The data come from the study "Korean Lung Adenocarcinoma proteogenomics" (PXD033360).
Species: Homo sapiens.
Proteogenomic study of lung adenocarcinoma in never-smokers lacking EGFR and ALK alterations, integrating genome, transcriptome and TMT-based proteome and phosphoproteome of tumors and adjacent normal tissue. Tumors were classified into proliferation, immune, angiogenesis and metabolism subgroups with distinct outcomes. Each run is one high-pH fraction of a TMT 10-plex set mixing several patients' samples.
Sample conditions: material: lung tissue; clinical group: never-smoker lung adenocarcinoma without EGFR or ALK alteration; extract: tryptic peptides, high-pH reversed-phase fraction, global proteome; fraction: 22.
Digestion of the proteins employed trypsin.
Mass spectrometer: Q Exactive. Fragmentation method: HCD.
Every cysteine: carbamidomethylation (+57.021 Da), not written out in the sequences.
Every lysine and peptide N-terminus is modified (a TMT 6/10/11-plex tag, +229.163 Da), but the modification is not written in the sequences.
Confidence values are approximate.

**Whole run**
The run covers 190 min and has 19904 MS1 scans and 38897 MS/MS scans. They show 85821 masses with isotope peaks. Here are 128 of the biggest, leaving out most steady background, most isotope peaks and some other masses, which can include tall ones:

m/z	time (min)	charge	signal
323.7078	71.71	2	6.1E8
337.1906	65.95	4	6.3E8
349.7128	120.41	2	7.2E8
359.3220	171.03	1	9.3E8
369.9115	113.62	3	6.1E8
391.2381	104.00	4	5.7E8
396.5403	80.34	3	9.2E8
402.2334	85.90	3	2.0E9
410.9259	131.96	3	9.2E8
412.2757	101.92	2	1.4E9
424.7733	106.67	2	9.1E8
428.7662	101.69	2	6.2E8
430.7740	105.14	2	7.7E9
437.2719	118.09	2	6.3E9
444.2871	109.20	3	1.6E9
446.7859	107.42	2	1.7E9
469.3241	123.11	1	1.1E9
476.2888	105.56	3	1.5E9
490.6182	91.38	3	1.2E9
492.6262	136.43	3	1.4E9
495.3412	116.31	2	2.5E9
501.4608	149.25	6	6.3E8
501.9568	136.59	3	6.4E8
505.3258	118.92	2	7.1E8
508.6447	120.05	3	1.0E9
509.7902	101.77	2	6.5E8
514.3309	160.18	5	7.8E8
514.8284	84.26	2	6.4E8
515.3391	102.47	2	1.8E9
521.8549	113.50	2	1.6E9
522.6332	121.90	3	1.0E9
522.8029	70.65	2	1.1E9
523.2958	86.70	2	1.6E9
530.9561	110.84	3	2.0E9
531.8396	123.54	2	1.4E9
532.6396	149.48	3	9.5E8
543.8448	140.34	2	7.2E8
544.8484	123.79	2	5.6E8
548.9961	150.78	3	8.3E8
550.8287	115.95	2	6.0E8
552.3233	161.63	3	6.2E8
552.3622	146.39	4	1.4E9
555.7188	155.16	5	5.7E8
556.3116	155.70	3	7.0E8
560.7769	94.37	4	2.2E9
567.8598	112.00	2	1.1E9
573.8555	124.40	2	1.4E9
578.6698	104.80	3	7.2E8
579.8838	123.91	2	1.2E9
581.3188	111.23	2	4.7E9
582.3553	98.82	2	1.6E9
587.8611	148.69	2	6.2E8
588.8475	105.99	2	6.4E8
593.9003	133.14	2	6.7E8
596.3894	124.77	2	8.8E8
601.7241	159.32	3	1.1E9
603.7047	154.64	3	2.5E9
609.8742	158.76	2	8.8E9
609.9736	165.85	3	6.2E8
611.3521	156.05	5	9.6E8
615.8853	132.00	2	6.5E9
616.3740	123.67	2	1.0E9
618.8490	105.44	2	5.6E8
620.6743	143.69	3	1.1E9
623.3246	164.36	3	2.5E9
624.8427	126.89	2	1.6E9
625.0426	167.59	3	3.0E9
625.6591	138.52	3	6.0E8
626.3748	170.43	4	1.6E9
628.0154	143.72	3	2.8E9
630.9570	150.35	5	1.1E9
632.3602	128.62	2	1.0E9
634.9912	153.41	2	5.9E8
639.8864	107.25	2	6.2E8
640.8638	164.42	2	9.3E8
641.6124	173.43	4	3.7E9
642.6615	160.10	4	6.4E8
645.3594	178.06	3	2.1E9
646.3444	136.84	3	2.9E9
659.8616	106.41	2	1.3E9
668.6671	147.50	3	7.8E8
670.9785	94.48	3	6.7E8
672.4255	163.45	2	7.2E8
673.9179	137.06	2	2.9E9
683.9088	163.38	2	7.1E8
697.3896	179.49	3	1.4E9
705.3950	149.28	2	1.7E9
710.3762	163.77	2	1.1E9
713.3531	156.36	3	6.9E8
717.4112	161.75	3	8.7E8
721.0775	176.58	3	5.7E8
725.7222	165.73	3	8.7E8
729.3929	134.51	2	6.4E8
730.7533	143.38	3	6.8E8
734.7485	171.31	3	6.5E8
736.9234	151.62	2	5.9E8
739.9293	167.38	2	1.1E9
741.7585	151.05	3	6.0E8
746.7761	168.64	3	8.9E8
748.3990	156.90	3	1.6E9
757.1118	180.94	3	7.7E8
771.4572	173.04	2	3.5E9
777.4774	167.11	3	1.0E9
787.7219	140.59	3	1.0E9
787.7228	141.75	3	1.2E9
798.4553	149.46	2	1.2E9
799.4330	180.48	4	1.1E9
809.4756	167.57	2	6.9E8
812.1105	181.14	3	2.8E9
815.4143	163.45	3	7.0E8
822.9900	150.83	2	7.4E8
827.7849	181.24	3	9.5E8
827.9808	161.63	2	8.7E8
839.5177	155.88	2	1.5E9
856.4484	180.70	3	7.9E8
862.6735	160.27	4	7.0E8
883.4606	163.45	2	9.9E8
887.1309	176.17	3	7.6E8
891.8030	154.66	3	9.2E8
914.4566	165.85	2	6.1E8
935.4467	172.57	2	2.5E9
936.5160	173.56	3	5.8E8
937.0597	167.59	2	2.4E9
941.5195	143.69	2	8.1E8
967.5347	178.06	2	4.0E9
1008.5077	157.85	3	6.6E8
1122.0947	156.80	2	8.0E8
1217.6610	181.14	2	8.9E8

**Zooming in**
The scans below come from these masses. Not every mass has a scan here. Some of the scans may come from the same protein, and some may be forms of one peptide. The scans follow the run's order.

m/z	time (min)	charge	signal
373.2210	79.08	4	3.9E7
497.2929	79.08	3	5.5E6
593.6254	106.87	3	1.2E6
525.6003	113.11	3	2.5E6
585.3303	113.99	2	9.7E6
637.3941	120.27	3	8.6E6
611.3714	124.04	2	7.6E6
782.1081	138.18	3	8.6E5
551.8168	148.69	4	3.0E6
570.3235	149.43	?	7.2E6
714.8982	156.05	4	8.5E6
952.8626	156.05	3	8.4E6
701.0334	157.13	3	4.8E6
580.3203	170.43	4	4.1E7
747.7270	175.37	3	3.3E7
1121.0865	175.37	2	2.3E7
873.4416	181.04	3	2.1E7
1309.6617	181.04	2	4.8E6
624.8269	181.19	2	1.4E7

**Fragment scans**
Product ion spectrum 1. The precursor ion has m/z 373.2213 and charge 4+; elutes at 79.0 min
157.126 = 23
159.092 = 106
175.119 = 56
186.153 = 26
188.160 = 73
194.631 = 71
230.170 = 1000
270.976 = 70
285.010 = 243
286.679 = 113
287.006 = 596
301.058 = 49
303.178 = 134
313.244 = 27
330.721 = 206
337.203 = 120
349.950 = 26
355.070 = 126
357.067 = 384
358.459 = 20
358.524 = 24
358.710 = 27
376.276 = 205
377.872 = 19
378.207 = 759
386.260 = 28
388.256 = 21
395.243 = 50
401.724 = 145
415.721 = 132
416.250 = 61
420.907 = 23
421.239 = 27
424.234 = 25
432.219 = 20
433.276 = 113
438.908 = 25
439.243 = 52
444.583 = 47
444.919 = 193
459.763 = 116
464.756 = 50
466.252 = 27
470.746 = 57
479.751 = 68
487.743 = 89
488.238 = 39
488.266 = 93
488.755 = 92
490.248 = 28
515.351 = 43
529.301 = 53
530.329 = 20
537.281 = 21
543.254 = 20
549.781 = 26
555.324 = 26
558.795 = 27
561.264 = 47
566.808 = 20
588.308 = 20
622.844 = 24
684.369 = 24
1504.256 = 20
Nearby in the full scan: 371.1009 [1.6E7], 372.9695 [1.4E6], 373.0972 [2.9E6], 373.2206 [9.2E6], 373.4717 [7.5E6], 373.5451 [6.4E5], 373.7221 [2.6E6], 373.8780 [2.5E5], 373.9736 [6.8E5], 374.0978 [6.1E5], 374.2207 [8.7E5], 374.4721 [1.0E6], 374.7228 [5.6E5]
Top hit: WREEQRK (confidence 99%)
From: Probable ATP-dependent RNA helicase DDX46 (DDX46, Q7L014) (or a close relative)
Ions assigned: [(159.09, "imm. W"), (230.17, "intact tag"), (286.68, "b2 2+"), (330.72, "y3 2+"), (376.28, "y1"), (388.26, "a1"), (395.24, "y4 2+"), (415.72, "b4 2+"), (416.25, "b1"), (459.76, "y5 2+"), (470.75, "b5-H2O 2+"), (479.75, "b5 2+"), (515.35, "y2-NH3"), (529.30, "y6-NH3 2+"), (555.32, "b2-NH3"), (684.37, "b3-NH3")]

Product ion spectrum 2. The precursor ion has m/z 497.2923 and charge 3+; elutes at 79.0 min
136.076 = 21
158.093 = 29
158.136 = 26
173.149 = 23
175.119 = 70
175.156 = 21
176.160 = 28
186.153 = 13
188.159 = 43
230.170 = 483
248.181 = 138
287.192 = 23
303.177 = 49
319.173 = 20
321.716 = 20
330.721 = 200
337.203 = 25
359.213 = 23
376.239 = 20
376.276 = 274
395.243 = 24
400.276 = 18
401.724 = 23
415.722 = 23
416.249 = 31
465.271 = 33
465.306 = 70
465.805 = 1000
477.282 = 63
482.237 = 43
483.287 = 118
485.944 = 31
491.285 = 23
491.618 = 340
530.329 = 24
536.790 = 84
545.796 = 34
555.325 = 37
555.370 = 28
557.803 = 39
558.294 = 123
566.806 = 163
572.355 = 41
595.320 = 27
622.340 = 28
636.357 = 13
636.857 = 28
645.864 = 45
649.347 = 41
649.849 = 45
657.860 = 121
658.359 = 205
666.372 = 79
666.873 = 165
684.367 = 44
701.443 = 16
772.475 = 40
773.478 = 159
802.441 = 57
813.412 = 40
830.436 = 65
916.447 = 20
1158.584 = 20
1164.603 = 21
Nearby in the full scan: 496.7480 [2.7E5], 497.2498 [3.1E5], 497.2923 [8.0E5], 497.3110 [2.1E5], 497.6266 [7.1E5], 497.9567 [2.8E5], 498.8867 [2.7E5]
Same neutral mass as scan 1, in a different charge state and at about the same time. Shared peaks include that scan's b1, b4 2+, y1, y3 2+ and y4 2+.
Top hit: WREEQRK (confidence 98%)
From: Probable ATP-dependent RNA helicase DDX46 (DDX46, Q7L014) (or a close relative)
Ions assigned: [(230.17, "intact tag"), (330.72, "y3 2+"), (376.28, "y1"), (395.24, "y4 2+"), (415.72, "b4 2+"), (416.25, "b1"), (491.29, "parent-H2O 3+"), (491.62, "parent-NH3 3+"), (555.33, "b2-NH3"), (557.80, "b6 2+"), (572.36, "b2"), (684.37, "b3-NH3"), (802.44, "a4"), (813.41, "b4-NH3"), (830.44, "b4")]

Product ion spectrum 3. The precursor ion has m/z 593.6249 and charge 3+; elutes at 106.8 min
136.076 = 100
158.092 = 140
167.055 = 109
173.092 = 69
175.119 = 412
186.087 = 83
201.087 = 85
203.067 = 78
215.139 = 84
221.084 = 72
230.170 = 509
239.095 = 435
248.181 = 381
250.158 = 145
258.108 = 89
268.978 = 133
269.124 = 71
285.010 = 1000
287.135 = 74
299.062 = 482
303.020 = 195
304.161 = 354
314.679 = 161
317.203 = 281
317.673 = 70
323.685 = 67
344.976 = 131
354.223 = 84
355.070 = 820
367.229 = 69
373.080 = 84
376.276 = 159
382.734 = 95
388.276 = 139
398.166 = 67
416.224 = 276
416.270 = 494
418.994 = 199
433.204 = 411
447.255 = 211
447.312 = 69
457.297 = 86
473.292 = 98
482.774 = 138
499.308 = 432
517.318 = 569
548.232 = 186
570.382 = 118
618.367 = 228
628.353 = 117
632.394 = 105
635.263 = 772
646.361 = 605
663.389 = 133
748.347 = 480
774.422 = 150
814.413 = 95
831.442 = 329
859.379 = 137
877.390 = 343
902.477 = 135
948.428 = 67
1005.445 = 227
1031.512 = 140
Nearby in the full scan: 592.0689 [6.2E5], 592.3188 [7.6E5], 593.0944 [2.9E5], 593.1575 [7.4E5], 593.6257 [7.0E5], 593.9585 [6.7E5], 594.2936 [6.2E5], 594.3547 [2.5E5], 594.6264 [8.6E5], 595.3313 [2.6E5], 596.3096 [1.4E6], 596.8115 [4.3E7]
Top hit: SVTEQGAELSN(deam)EER (confidence 99%)
From: 14-3-3 protein zeta/delta (YWHAZ, P63104)
Ions assigned: [(158.09, "y1-NH3"), (173.09, "internal AE-CO"), (175.12, "y1"), (186.09, "internal QG"), (201.09, "internal AE"), (203.07, "internal SN(deam)"), (230.17, "intact tag"), (258.11, "internal EQ"), (287.14, "y2-NH3"), (304.16, "y2"), (317.20, "b1"), (388.28, "a2"), (416.27, "b2"), (433.20, "y3"), (499.31, "b3-H2O"), (517.32, "b3"), (548.23, "y4"), (618.37, "a4"), (628.35, "b4-H2O"), (635.26, "y5"), (646.36, "b4"), (748.35, "y6"), (774.42, "b5"), (814.41, "b6-NH3"), (831.44, "b6"), (859.38, "y7-H2O"), (877.39, "y7"), (902.48, "b7"), (948.43, "y8"), (1005.45, "y9"), (1031.51, "b8")]

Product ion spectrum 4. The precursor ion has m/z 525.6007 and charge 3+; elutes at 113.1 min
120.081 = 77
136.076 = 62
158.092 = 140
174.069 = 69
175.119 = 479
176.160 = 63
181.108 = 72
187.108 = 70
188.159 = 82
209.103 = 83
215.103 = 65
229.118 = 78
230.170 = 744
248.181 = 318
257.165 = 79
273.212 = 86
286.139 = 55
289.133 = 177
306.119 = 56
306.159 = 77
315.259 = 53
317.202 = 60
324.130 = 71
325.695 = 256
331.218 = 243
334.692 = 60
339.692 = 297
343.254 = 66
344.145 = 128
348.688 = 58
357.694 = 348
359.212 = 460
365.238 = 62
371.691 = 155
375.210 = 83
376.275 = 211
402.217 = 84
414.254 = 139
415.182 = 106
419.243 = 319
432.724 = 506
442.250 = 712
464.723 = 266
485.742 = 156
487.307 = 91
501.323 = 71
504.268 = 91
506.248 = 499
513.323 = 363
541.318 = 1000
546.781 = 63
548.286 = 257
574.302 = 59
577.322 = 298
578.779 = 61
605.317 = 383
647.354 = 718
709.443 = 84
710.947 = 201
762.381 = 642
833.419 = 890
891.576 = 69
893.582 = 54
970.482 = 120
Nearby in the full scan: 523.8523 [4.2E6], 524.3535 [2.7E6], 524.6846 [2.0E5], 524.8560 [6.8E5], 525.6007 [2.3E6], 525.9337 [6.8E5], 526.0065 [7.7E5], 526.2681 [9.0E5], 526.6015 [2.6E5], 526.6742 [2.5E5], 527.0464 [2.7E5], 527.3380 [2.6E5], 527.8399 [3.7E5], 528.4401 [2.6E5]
Top hit: EM(ox)VHADVELMR (confidence 99%)
From: GDP-mannose 4,6 dehydratase (GMDS, O60547)
Ions assigned: [(158.09, "y1-NH3"), (175.12, "y1"), (181.11, "internal HA-CO"), (187.11, "internal DV-CO"), (209.10, "internal HA"), (215.10, "internal DV"), (229.12, "internal VE"), (230.17, "intact tag"), (286.14, "internal ADV"), (289.13, "y2-NH3"), (306.16, "y2"), (324.13, "internal HAD"), (331.22, "a1"), (344.15, "internal DVE"), (359.21, "b1"), (371.69, "b4 2+"), (402.22, "y3-NH3"), (415.18, "internal ADVE"), (419.24, "y3"), (442.25, "b2-CH4SO"), (464.72, "b6 2+"), (485.74, "y8 2+"), (504.27, "parent-CH4SO 3+"), (506.25, "b2"), (541.32, "b3-CH4SO"), (548.29, "y4"), (577.32, "a3"), (578.78, "b8 2+"), (605.32, "b3"), (647.35, "y5"), (762.38, "y6"), (833.42, "y7"), (970.48, "y8")]

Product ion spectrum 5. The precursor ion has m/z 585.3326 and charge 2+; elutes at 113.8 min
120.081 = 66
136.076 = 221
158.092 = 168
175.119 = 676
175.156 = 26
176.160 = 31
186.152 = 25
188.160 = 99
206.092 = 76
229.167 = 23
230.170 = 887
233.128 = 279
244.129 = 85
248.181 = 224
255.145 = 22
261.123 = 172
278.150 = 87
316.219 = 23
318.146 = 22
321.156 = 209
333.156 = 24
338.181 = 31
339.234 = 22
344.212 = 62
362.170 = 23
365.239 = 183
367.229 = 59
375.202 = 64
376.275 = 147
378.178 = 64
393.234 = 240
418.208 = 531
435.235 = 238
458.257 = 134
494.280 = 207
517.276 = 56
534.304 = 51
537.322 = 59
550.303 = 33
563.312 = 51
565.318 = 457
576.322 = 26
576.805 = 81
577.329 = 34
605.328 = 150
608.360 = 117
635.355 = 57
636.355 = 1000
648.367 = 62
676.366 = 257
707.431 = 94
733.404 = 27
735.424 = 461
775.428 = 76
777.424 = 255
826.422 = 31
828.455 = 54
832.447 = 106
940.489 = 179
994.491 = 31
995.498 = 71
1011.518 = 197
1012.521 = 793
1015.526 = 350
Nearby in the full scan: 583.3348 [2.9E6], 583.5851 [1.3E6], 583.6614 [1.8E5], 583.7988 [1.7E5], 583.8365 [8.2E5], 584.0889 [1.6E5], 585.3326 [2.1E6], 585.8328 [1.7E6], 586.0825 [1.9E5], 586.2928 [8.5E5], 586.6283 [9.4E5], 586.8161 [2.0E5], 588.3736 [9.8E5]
Top hit: YTAAVPYR (confidence 90%)
From: 7-dehydrocholesterol reductase (DHCR7, Q9UBM7)
Ions assigned: [(136.08, "imm. Y"), (158.09, "y1-NH3"), (175.12, "y1"), (230.17, "intact tag"), (233.13, "internal PY-CO"), (244.13, "internal TAA"), (261.12, "internal PY"), (321.16, "y2-NH3"), (338.18, "y2"), (365.24, "a1"), (393.23, "b1"), (418.21, "y3-NH3"), (435.24, "y3"), (494.28, "b2"), (517.28, "y4-NH3"), (534.30, "y4"), (537.32, "a3"), (565.32, "b3"), (576.32, "parent-H2O 2+"), (608.36, "a4"), (636.36, "b4"), (707.43, "a5"), (735.42, "b5"), (777.42, "y7")]

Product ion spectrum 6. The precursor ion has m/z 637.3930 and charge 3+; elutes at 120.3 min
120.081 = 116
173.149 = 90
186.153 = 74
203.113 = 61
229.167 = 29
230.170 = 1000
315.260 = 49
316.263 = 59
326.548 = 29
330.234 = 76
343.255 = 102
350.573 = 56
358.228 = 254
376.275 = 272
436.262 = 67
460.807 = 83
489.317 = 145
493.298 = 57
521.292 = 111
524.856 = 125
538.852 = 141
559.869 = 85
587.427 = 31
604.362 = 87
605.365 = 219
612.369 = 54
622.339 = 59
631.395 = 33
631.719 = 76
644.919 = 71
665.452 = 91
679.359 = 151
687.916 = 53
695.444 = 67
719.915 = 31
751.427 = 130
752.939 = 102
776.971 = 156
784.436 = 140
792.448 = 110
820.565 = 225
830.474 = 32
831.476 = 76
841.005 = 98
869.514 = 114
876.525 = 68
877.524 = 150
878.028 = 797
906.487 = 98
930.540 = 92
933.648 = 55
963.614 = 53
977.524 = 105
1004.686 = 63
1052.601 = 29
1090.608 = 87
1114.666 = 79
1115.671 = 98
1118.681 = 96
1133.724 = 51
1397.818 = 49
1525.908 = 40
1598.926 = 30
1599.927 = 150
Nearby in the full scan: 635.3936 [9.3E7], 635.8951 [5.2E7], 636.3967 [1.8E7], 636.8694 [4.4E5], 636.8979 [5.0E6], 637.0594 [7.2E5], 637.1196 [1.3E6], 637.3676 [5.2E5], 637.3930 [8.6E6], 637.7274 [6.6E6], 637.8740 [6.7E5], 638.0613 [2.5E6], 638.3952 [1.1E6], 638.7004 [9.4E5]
Top hit: QYTGINAISKK (confidence 99%)
From: Actin-related protein 3 (ACTR3, P61158)
Ions assigned: [(230.17, "intact tag"), (330.23, "a1"), (358.23, "b1"), (376.28, "y1"), (493.30, "a2"), (521.29, "b2"), (559.87, "y6 2+"), (622.34, "b3"), (631.40, "parent-H2O 3+"), (631.72, "parent-NH3 3+"), (644.92, "y8 2+"), (679.36, "b4"), (695.44, "y9 2+"), (776.97, "y10 2+"), (792.45, "b5"), (820.57, "y3"), (906.49, "b6"), (933.65, "y4"), (977.52, "b7"), (1004.69, "y5"), (1090.61, "b8")]

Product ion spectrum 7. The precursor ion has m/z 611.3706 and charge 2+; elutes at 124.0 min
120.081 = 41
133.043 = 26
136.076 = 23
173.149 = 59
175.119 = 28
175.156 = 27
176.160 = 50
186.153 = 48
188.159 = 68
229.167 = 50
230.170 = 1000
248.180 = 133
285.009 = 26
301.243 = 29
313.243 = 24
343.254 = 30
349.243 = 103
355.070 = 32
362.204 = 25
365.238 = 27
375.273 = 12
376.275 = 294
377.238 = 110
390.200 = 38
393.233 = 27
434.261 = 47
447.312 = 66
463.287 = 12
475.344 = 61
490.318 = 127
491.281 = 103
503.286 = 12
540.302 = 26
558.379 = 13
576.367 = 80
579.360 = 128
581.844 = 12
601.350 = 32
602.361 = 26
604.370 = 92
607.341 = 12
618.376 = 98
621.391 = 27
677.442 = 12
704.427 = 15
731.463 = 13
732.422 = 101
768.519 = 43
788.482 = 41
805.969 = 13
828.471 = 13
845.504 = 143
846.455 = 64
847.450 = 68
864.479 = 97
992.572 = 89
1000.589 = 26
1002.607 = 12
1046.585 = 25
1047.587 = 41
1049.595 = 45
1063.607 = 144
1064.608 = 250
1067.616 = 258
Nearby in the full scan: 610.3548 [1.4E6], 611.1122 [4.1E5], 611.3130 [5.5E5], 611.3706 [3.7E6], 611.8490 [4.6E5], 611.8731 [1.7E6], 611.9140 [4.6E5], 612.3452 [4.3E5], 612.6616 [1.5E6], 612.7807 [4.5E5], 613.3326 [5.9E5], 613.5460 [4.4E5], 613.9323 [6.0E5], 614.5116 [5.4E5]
Top hit: FGGLQNK (confidence 99%)
From: Structural maintenance of chromosomes flexible hinge domain-containing protein 1 (SMCHD1, A6NHR9)
Ions assigned: [(120.08, "imm. F"), (230.17, "intact tag"), (349.24, "a1"), (376.28, "y1"), (377.24, "b1"), (434.26, "b2"), (463.29, "a3"), (490.32, "y2"), (491.28, "b3"), (576.37, "a4"), (601.35, "y3-NH3"), (602.36, "parent-H2O 2+"), (604.37, "b4"), (618.38, "y3"), (704.43, "a5"), (731.46, "y4"), (732.42, "b5"), (788.48, "y5"), (845.50, "y6")]

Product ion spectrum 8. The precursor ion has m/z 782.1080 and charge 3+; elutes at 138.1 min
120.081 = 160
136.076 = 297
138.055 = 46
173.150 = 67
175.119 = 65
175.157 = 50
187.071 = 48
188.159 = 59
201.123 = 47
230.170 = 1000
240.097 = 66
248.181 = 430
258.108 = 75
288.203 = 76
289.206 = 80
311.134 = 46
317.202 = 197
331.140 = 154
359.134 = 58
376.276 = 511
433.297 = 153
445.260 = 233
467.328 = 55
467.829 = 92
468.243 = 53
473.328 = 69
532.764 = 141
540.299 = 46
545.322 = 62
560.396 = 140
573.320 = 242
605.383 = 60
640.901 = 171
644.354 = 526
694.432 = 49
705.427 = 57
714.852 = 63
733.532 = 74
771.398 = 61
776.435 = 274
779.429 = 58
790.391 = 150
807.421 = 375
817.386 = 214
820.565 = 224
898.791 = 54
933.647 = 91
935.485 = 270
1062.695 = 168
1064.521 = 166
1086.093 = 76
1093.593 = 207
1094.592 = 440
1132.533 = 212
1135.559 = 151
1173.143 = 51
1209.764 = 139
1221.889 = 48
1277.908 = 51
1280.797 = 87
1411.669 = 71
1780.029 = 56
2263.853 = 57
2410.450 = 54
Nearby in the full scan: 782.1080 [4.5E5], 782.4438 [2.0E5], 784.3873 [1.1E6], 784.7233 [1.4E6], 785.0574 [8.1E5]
Top hit: SQQAYQEAFEISKK (confidence 99%)
From: 14-3-3 protein zeta/delta (YWHAZ, P63104) (or a close relative)
Ions assigned: [(120.08, "imm. F"), (136.08, "imm. Y"), (201.12, "internal IS"), (230.17, "intact tag"), (240.10, "internal QE-H2O"), (258.11, "internal QE"), (289.21, "a1"), (317.20, "b1"), (376.28, "y1"), (445.26, "b2"), (467.33, "y4 2+"), (545.32, "a3"), (573.32, "b3"), (605.38, "y6 2+"), (640.90, "y7 2+"), (644.35, "b4"), (705.43, "y8 2+"), (733.53, "y2"), (776.44, "parent-NH3 3+"), (779.43, "a5"), (790.39, "b5-NH3"), (807.42, "b5"), (820.57, "y3"), (933.65, "y4"), (935.49, "b6"), (1062.70, "y5"), (1064.52, "b7"), (1135.56, "b8"), (1209.76, "y6"), (1280.80, "y7"), (1411.67, "b10")]

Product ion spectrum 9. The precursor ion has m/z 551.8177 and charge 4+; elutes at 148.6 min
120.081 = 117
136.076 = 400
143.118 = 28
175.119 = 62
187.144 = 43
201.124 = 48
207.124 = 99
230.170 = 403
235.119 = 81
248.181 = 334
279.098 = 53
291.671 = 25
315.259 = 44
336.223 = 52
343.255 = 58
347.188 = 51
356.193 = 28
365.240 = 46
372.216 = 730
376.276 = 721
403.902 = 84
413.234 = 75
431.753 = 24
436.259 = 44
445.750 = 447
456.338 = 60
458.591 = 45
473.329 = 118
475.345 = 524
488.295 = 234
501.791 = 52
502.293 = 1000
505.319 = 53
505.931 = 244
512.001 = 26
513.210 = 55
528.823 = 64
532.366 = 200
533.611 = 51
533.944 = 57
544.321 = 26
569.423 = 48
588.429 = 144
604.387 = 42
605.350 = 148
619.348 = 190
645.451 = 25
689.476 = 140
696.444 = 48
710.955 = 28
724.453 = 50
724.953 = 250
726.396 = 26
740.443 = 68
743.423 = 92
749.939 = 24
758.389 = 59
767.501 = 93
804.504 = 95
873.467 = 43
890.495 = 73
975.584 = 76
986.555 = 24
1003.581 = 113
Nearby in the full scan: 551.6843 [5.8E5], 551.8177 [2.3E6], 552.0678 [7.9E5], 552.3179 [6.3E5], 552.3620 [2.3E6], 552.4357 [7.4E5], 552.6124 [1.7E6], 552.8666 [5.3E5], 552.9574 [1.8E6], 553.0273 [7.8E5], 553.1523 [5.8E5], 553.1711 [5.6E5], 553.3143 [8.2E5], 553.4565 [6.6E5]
Top hit: ERIDFLPHYDTLVK (confidence 98%)
From: Structural maintenance of chromosomes flexible hinge domain-containing protein 1 (SMCHD1, A6NHR9)
Ions assigned: [(120.08, "imm. F"), (136.08, "imm. Y"), (207.12, "internal PH-CO"), (230.17, "intact tag"), (235.12, "internal PH"), (279.10, "internal YD"), (372.22, "b4 2+"), (376.28, "y1"), (413.23, "b8 3+"), (445.75, "b5 2+"), (475.35, "y2"), (502.29, "b6 2+"), (505.93, "b10 3+"), (513.21, "internal PHYD"), (588.43, "y3"), (619.35, "b8 2+"), (689.48, "y4"), (726.40, "b4-NH3"), (743.42, "b4"), (758.39, "b10 2+"), (804.50, "y5"), (873.47, "b5-NH3"), (890.50, "b5"), (975.58, "a6"), (986.56, "b6-NH3"), (1003.58, "b6")]

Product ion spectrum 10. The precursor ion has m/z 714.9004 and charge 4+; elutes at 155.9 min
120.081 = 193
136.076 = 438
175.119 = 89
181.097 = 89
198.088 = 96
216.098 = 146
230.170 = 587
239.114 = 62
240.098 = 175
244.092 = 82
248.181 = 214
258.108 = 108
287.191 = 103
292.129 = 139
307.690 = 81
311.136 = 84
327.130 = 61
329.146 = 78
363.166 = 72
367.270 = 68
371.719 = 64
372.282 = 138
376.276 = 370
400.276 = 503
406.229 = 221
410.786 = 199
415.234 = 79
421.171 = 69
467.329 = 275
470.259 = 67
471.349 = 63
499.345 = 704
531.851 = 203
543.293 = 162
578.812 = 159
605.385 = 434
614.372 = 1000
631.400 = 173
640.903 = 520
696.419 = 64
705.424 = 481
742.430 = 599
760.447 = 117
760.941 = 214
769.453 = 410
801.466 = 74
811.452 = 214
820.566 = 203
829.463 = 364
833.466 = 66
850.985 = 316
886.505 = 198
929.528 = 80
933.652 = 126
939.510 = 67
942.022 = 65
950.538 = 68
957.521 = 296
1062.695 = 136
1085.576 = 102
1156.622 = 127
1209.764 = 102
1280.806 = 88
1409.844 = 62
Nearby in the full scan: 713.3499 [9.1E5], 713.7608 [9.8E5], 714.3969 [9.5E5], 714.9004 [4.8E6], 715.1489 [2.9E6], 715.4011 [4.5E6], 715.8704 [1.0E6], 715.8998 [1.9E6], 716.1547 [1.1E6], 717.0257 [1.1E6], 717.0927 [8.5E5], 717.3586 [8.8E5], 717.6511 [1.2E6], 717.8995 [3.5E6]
Against scan 8, the neutral mass is about 512.27 Da heavier. Recurring here: that scan's y4, y4 2+, y5, y6, y6 2+, y7, y7 2+ and y8 2+. Shifted by that mass: that scan's b1 to 829.46 (b6 here), b2 to 957.52 (b7 here), b3 to 1085.58 (b8 here), b4 to 1156.62 (b9 here).
Top hit: GIVDQSQQAYQEAFEISKK (confidence 99%)
From: 14-3-3 protein zeta/delta (YWHAZ, P63104)
Ions assigned: [(120.08, "imm. F"), (136.08, "imm. Y"), (198.09, "internal QS-H2O"), (216.10, "internal QS"), (230.17, "intact tag"), (240.10, "internal QE-H2O"), (244.09, "internal DQ"), (258.11, "internal QE"), (287.19, "b1"), (292.13, "internal YQ"), (311.14, "internal QEA-H2O"), (329.15, "internal QEA"), (363.17, "internal QAY"), (367.27, "y2 2+"), (372.28, "a2"), (376.28, "y1"), (400.28, "b2"), (410.79, "y3 2+"), (421.17, "internal YQE"), (467.33, "y4 2+"), (471.35, "a3"), (499.35, "b3"), (531.85, "y5 2+"), (605.39, "y6 2+"), (614.37, "b4"), (640.90, "y7 2+"), (696.42, "y8-H2O 2+"), (705.42, "y8 2+"), (742.43, "b5"), (760.45, "y9-H2O 2+"), (760.94, "y9-NH3 2+"), (769.45, "y9 2+"), (801.47, "a6"), (811.45, "b6-H2O"), (820.57, "y3"), (829.46, "b6"), (850.99, "y10 2+"), (886.51, "y11 2+"), (929.53, "a7"), (933.65, "y4"), (939.51, "b7-H2O"), (942.02, "y12-NH3 2+"), (950.54, "y12 2+"), (957.52, "b7"), (1062.70, "y5"), (1085.58, "b8"), (1156.62, "b9"), (1209.76, "y6"), (1280.81, "y7"), (1409.84, "y8")]

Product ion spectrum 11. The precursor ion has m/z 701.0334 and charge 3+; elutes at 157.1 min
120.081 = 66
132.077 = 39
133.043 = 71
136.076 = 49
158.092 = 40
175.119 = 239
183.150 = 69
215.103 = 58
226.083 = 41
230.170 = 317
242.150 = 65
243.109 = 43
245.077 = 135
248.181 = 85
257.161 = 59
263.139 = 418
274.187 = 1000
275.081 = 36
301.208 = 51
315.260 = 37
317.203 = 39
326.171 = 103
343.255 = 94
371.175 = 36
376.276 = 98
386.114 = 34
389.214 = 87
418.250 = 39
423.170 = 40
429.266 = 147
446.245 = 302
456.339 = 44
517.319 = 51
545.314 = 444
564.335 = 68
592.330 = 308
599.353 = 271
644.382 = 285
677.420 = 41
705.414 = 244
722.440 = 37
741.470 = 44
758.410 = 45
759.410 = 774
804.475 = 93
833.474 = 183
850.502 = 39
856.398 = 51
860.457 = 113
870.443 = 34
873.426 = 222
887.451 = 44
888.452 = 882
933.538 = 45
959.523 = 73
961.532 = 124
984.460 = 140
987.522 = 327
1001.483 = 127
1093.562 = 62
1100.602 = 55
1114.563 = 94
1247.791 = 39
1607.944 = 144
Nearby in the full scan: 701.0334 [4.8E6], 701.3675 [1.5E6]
Top hit: SEVVDEVIQNCPIDVR (confidence 99%)
From: Actin-related protein 3 (ACTR3, P61158)
Ions assigned: [(133.04, "imm. C(cam)"), (158.09, "y1-NH3"), (175.12, "y1"), (215.10, "internal VD"), (230.17, "intact tag"), (242.15, "internal IQ"), (243.11, "internal QN"), (245.08, "internal DE"), (257.16, "y2-NH3"), (274.19, "y2"), (275.08, "internal NC"), (317.20, "b1"), (326.17, "internal PID"), (371.18, "internal CPI"), (389.21, "y3"), (418.25, "a2"), (446.25, "b2"), (517.32, "a3"), (545.31, "b3"), (599.35, "y5"), (644.38, "b4"), (759.41, "b5"), (856.40, "y7-NH3"), (860.46, "a6"), (870.44, "b6-H2O"), (873.43, "y7"), (888.45, "b6"), (959.52, "a7"), (984.46, "y8-NH3"), (987.52, "b7"), (1001.48, "y8"), (1100.60, "b8"), (1114.56, "y9")]

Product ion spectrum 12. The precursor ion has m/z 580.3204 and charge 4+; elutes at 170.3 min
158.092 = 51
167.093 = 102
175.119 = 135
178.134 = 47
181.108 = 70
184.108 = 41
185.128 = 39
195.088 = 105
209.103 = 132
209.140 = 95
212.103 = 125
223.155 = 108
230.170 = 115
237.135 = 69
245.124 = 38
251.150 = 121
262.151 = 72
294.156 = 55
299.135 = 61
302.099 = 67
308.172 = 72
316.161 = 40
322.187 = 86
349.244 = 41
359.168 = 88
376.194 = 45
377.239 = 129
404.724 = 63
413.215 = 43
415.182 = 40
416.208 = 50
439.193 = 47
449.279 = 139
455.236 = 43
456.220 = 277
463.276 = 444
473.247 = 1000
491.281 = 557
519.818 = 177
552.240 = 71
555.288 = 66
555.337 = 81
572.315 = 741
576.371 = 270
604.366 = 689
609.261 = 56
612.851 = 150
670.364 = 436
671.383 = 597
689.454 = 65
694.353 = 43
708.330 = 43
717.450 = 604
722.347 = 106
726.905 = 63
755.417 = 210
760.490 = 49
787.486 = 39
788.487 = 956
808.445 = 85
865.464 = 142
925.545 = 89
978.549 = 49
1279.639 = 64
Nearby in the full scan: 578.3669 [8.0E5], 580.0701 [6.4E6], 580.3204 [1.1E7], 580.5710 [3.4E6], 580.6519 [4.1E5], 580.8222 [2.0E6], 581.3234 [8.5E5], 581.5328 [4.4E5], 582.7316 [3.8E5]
Top hit: no peptide assigned

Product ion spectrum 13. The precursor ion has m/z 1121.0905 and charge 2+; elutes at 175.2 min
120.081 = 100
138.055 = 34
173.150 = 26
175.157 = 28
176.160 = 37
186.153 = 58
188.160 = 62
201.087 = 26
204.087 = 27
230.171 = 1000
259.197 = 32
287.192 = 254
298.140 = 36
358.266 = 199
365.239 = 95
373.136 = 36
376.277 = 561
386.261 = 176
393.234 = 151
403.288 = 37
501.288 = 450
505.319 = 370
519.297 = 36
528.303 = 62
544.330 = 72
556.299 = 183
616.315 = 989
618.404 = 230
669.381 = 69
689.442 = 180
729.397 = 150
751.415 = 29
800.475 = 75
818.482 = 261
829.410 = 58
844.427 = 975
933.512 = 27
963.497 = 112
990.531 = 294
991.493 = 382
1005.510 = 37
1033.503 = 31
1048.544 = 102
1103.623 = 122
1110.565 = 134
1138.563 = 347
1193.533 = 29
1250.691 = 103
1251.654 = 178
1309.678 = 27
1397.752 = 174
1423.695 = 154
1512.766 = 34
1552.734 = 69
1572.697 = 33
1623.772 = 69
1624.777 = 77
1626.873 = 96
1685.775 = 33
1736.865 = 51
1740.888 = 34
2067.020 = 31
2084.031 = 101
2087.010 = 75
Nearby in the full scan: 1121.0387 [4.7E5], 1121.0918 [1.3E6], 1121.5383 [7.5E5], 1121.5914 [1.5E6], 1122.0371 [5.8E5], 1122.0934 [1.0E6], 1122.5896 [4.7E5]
Top hit: GVDDLDFFIGDEAIEK (confidence 99%)
From: Actin-related protein 3 (ACTR3, P61158)
Ions assigned: [(120.08, "imm. F"), (201.09, "internal EA"), (230.17, "intact tag"), (259.20, "a1"), (287.19, "b1"), (358.27, "a2"), (373.14, "internal GDEA"), (376.28, "y1"), (386.26, "b2"), (501.29, "b3"), (505.32, "y2"), (616.32, "b4"), (618.40, "y3"), (689.44, "y4"), (729.40, "b5"), (800.48, "y5-H2O"), (818.48, "y5"), (844.43, "b6"), (933.51, "y6"), (963.50, "a7"), (990.53, "y7"), (991.49, "b7"), (1103.62, "y8"), (1110.57, "a8"), (1138.56, "b8"), (1250.69, "y9"), (1251.65, "b9"), (1397.75, "y10"), (1423.70, "b11"), (1552.73, "b12"), (1623.77, "b13"), (1624.78, "b13 iso1"), (1736.87, "b14"), (1740.89, "y13")]

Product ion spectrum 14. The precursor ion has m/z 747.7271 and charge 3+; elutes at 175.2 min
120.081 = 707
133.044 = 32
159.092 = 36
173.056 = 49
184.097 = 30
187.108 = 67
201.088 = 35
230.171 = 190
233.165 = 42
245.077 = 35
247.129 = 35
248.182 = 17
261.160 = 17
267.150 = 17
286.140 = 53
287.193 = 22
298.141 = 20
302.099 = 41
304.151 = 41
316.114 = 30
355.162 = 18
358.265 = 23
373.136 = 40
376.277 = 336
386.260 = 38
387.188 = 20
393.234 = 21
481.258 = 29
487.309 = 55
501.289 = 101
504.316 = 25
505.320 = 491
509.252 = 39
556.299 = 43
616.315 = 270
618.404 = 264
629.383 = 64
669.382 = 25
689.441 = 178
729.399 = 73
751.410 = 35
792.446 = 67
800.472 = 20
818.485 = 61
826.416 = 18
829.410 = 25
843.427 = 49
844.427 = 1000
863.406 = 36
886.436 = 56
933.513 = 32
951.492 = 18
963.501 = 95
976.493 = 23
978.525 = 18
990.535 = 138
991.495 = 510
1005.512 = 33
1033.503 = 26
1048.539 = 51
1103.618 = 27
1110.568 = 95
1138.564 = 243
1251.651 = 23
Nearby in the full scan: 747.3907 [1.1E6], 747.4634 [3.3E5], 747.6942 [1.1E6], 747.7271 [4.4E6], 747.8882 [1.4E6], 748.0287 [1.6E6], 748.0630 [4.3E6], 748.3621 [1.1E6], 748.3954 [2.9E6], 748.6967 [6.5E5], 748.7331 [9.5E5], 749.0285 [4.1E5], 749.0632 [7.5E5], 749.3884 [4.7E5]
Same neutral mass as scan 13, in a different charge state and at about the same time. Shared peaks include that scan's y1, y2, y3, y4, y5, y6, y7 and y8.
Top hit: GVDDLDFFIGDEAIEK (confidence 99%)
From: Actin-related protein 3 (ACTR3, P61158)
Ions assigned: [(120.08, "imm. F"), (173.06, "internal GD"), (201.09, "internal EA"), (230.17, "intact tag"), (233.17, "internal FI-CO"), (245.08, "internal DE"), (261.16, "internal FI"), (286.14, "internal IGD"), (287.19, "b1"), (302.10, "internal GDE"), (316.11, "internal DEA"), (358.27, "a2"), (373.14, "internal GDEA"), (376.28, "y1"), (386.26, "b2"), (487.31, "y2-H2O"), (501.29, "b3"), (505.32, "y2"), (616.32, "b4"), (618.40, "y3"), (689.44, "y4"), (729.40, "b5"), (800.47, "y5-H2O"), (818.49, "y5"), (826.42, "b6-H2O"), (844.43, "b6"), (933.51, "y6"), (963.50, "a7"), (990.54, "y7"), (991.50, "b7"), (1103.62, "y8"), (1110.57, "a8"), (1138.56, "b8"), (1251.65, "b9")]

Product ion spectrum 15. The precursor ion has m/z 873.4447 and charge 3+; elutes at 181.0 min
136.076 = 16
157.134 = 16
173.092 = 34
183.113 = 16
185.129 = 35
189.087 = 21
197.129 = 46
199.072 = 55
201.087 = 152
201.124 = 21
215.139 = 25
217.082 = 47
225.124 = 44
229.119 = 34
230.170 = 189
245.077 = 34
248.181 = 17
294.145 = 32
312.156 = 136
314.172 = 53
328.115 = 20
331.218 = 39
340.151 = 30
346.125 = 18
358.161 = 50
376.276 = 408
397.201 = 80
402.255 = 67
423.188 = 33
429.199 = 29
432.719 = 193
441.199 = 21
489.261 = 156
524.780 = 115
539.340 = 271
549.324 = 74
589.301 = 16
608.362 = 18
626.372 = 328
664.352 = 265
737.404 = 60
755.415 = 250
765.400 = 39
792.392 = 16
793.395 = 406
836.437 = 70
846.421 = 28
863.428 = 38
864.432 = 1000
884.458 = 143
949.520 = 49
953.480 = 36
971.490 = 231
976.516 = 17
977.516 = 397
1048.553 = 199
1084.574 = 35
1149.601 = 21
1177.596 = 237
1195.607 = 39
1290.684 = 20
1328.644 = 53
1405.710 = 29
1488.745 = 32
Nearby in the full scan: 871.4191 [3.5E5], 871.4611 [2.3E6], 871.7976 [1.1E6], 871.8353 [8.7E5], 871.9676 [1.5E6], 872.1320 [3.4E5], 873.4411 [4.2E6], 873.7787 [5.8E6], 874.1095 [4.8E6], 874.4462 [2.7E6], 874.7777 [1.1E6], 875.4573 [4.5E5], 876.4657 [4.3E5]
Top hit: TAFDEAIAELDT(fo)LSEESYK (confidence 90%)
From: 14-3-3 protein zeta/delta (YWHAZ, P63104)
Ions assigned: [(136.08, "imm. Y"), (157.13, "internal AI-CO"), (173.09, "internal EA-CO"), (183.11, "internal LS-H2O"), (185.13, "internal AI"), (189.09, "internal SE-CO"), (199.07, "internal SE-H2O"), (201.09, "internal EA"), (201.12, "internal LS"), (217.08, "internal SE"), (229.12, "internal LD"), (230.17, "intact tag"), (245.08, "internal DE"), (314.17, "internal EAI"), (328.12, "internal SEE-H2O"), (331.22, "b1"), (340.15, "internal ELD-H2O"), (346.13, "internal SEE"), (358.16, "internal ELD"), (376.28, "y1"), (402.26, "b2"), (429.20, "internal DEAI"), (539.34, "y2"), (549.32, "b3"), (608.36, "y3-H2O"), (626.37, "y3"), (664.35, "b4"), (737.40, "y4-H2O"), (755.42, "y4"), (765.40, "a5"), (793.40, "b5"), (836.44, "a6"), (846.42, "b6-H2O"), (864.43, "b6"), (884.46, "y5"), (949.52, "a7"), (953.48, "y6-H2O"), (971.49, "y6"), (977.52, "b7"), (1048.55, "b8"), (1084.57, "y7"), (1149.60, "a9"), (1177.60, "b9"), (1195.61, "y8-H2O"), (1290.68, "b10"), (1328.64, "y9"), (1405.71, "b11")]

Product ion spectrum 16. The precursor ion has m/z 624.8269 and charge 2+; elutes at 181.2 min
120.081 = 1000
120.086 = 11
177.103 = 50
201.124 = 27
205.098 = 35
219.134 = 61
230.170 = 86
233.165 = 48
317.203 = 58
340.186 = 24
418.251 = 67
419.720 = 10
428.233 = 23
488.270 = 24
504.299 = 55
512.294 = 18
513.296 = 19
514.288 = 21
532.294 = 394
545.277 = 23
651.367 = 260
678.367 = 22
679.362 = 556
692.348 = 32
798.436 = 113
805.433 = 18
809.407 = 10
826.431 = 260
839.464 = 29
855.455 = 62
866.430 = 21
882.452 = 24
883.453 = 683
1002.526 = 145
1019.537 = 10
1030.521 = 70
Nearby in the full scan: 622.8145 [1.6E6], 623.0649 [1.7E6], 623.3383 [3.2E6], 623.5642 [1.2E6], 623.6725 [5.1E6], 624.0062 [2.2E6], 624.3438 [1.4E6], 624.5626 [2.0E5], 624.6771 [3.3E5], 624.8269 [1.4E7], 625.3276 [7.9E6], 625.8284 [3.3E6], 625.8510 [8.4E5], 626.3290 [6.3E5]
Top hit: STNFFGFLS (confidence 99%)
From: Diacylglycerol kinase alpha (DGKA, P23743)
Ions assigned: [(120.08, "imm. F"), (177.10, "internal FG-CO"), (201.12, "y2-H2O"), (205.10, "internal FG"), (219.13, "y2"), (230.17, "intact tag"), (317.20, "b1"), (418.25, "b2"), (504.30, "a3"), (514.29, "b3-H2O"), (532.29, "b3"), (651.37, "a4"), (679.36, "b4"), (798.44, "a5"), (809.41, "b5-NH3"), (826.43, "b5"), (855.46, "a6"), (866.43, "b6-NH3"), (883.45, "b6"), (1002.53, "a7"), (1030.52, "b7")]

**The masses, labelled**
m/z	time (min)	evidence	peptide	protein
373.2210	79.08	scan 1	WREEQRK	DDX46 (or a close relative)
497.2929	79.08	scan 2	WREEQRK	DDX46 (or a close relative)
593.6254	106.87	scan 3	SVTEQGAELSN(deam)EER	YWHAZ
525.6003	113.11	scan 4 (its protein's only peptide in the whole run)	EM(ox)VHADVELMR	GMDS (rests on one peptide)
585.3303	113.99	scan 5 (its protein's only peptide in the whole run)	YTAAVPYR	DHCR7 (rests on one peptide)
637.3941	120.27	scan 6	QYTGINAISKK	ACTR3
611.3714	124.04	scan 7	FGGLQNK	SMCHD1
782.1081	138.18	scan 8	SQQAYQEAFEISKK	YWHAZ (or a close relative)
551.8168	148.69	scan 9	ERIDFLPHYDTLVK	SMCHD1
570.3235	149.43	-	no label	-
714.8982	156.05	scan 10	GIVDQSQQAYQEAFEISKK	YWHAZ
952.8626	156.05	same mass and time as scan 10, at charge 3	GIVDQSQQAYQEAFEISKK	YWHAZ
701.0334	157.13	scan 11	SEVVDEVIQNCPIDVR	ACTR3
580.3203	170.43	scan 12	no label	-
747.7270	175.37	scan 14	GVDDLDFFIGDEAIEK	ACTR3
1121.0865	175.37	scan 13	GVDDLDFFIGDEAIEK	ACTR3
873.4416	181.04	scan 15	TAFDEAIAELDT(fo)LSEESYK	YWHAZ
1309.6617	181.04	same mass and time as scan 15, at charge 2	TAFDEAIAELDT(fo)LSEESYK	YWHAZ
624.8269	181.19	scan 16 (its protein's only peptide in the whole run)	STNFFGFLS	DGKA (rests on one peptide)

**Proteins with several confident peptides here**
- Scans 3, 8, 10 and 15: 4 peptides of 14-3-3 protein zeta/delta (YWHAZ, P63104). These scans cover residues 28-41, 140-158 and 194-212 of its 245 residues. 1 of the peptides could also come from a close relative.
- Scans 6, 11, 13 and 14: 3 peptides of Actin-related protein 3 (ACTR3, P61158). These scans cover residues 54-69, 255-265 and 297-312 of its 418 residues.
- Scans 7 and 9: 2 peptides of Structural maintenance of chromosomes flexible hinge domain-containing protein 1 (SMCHD1, A6NHR9). These scans cover residues 113-126 and 1873-1879 of its 2005 residues.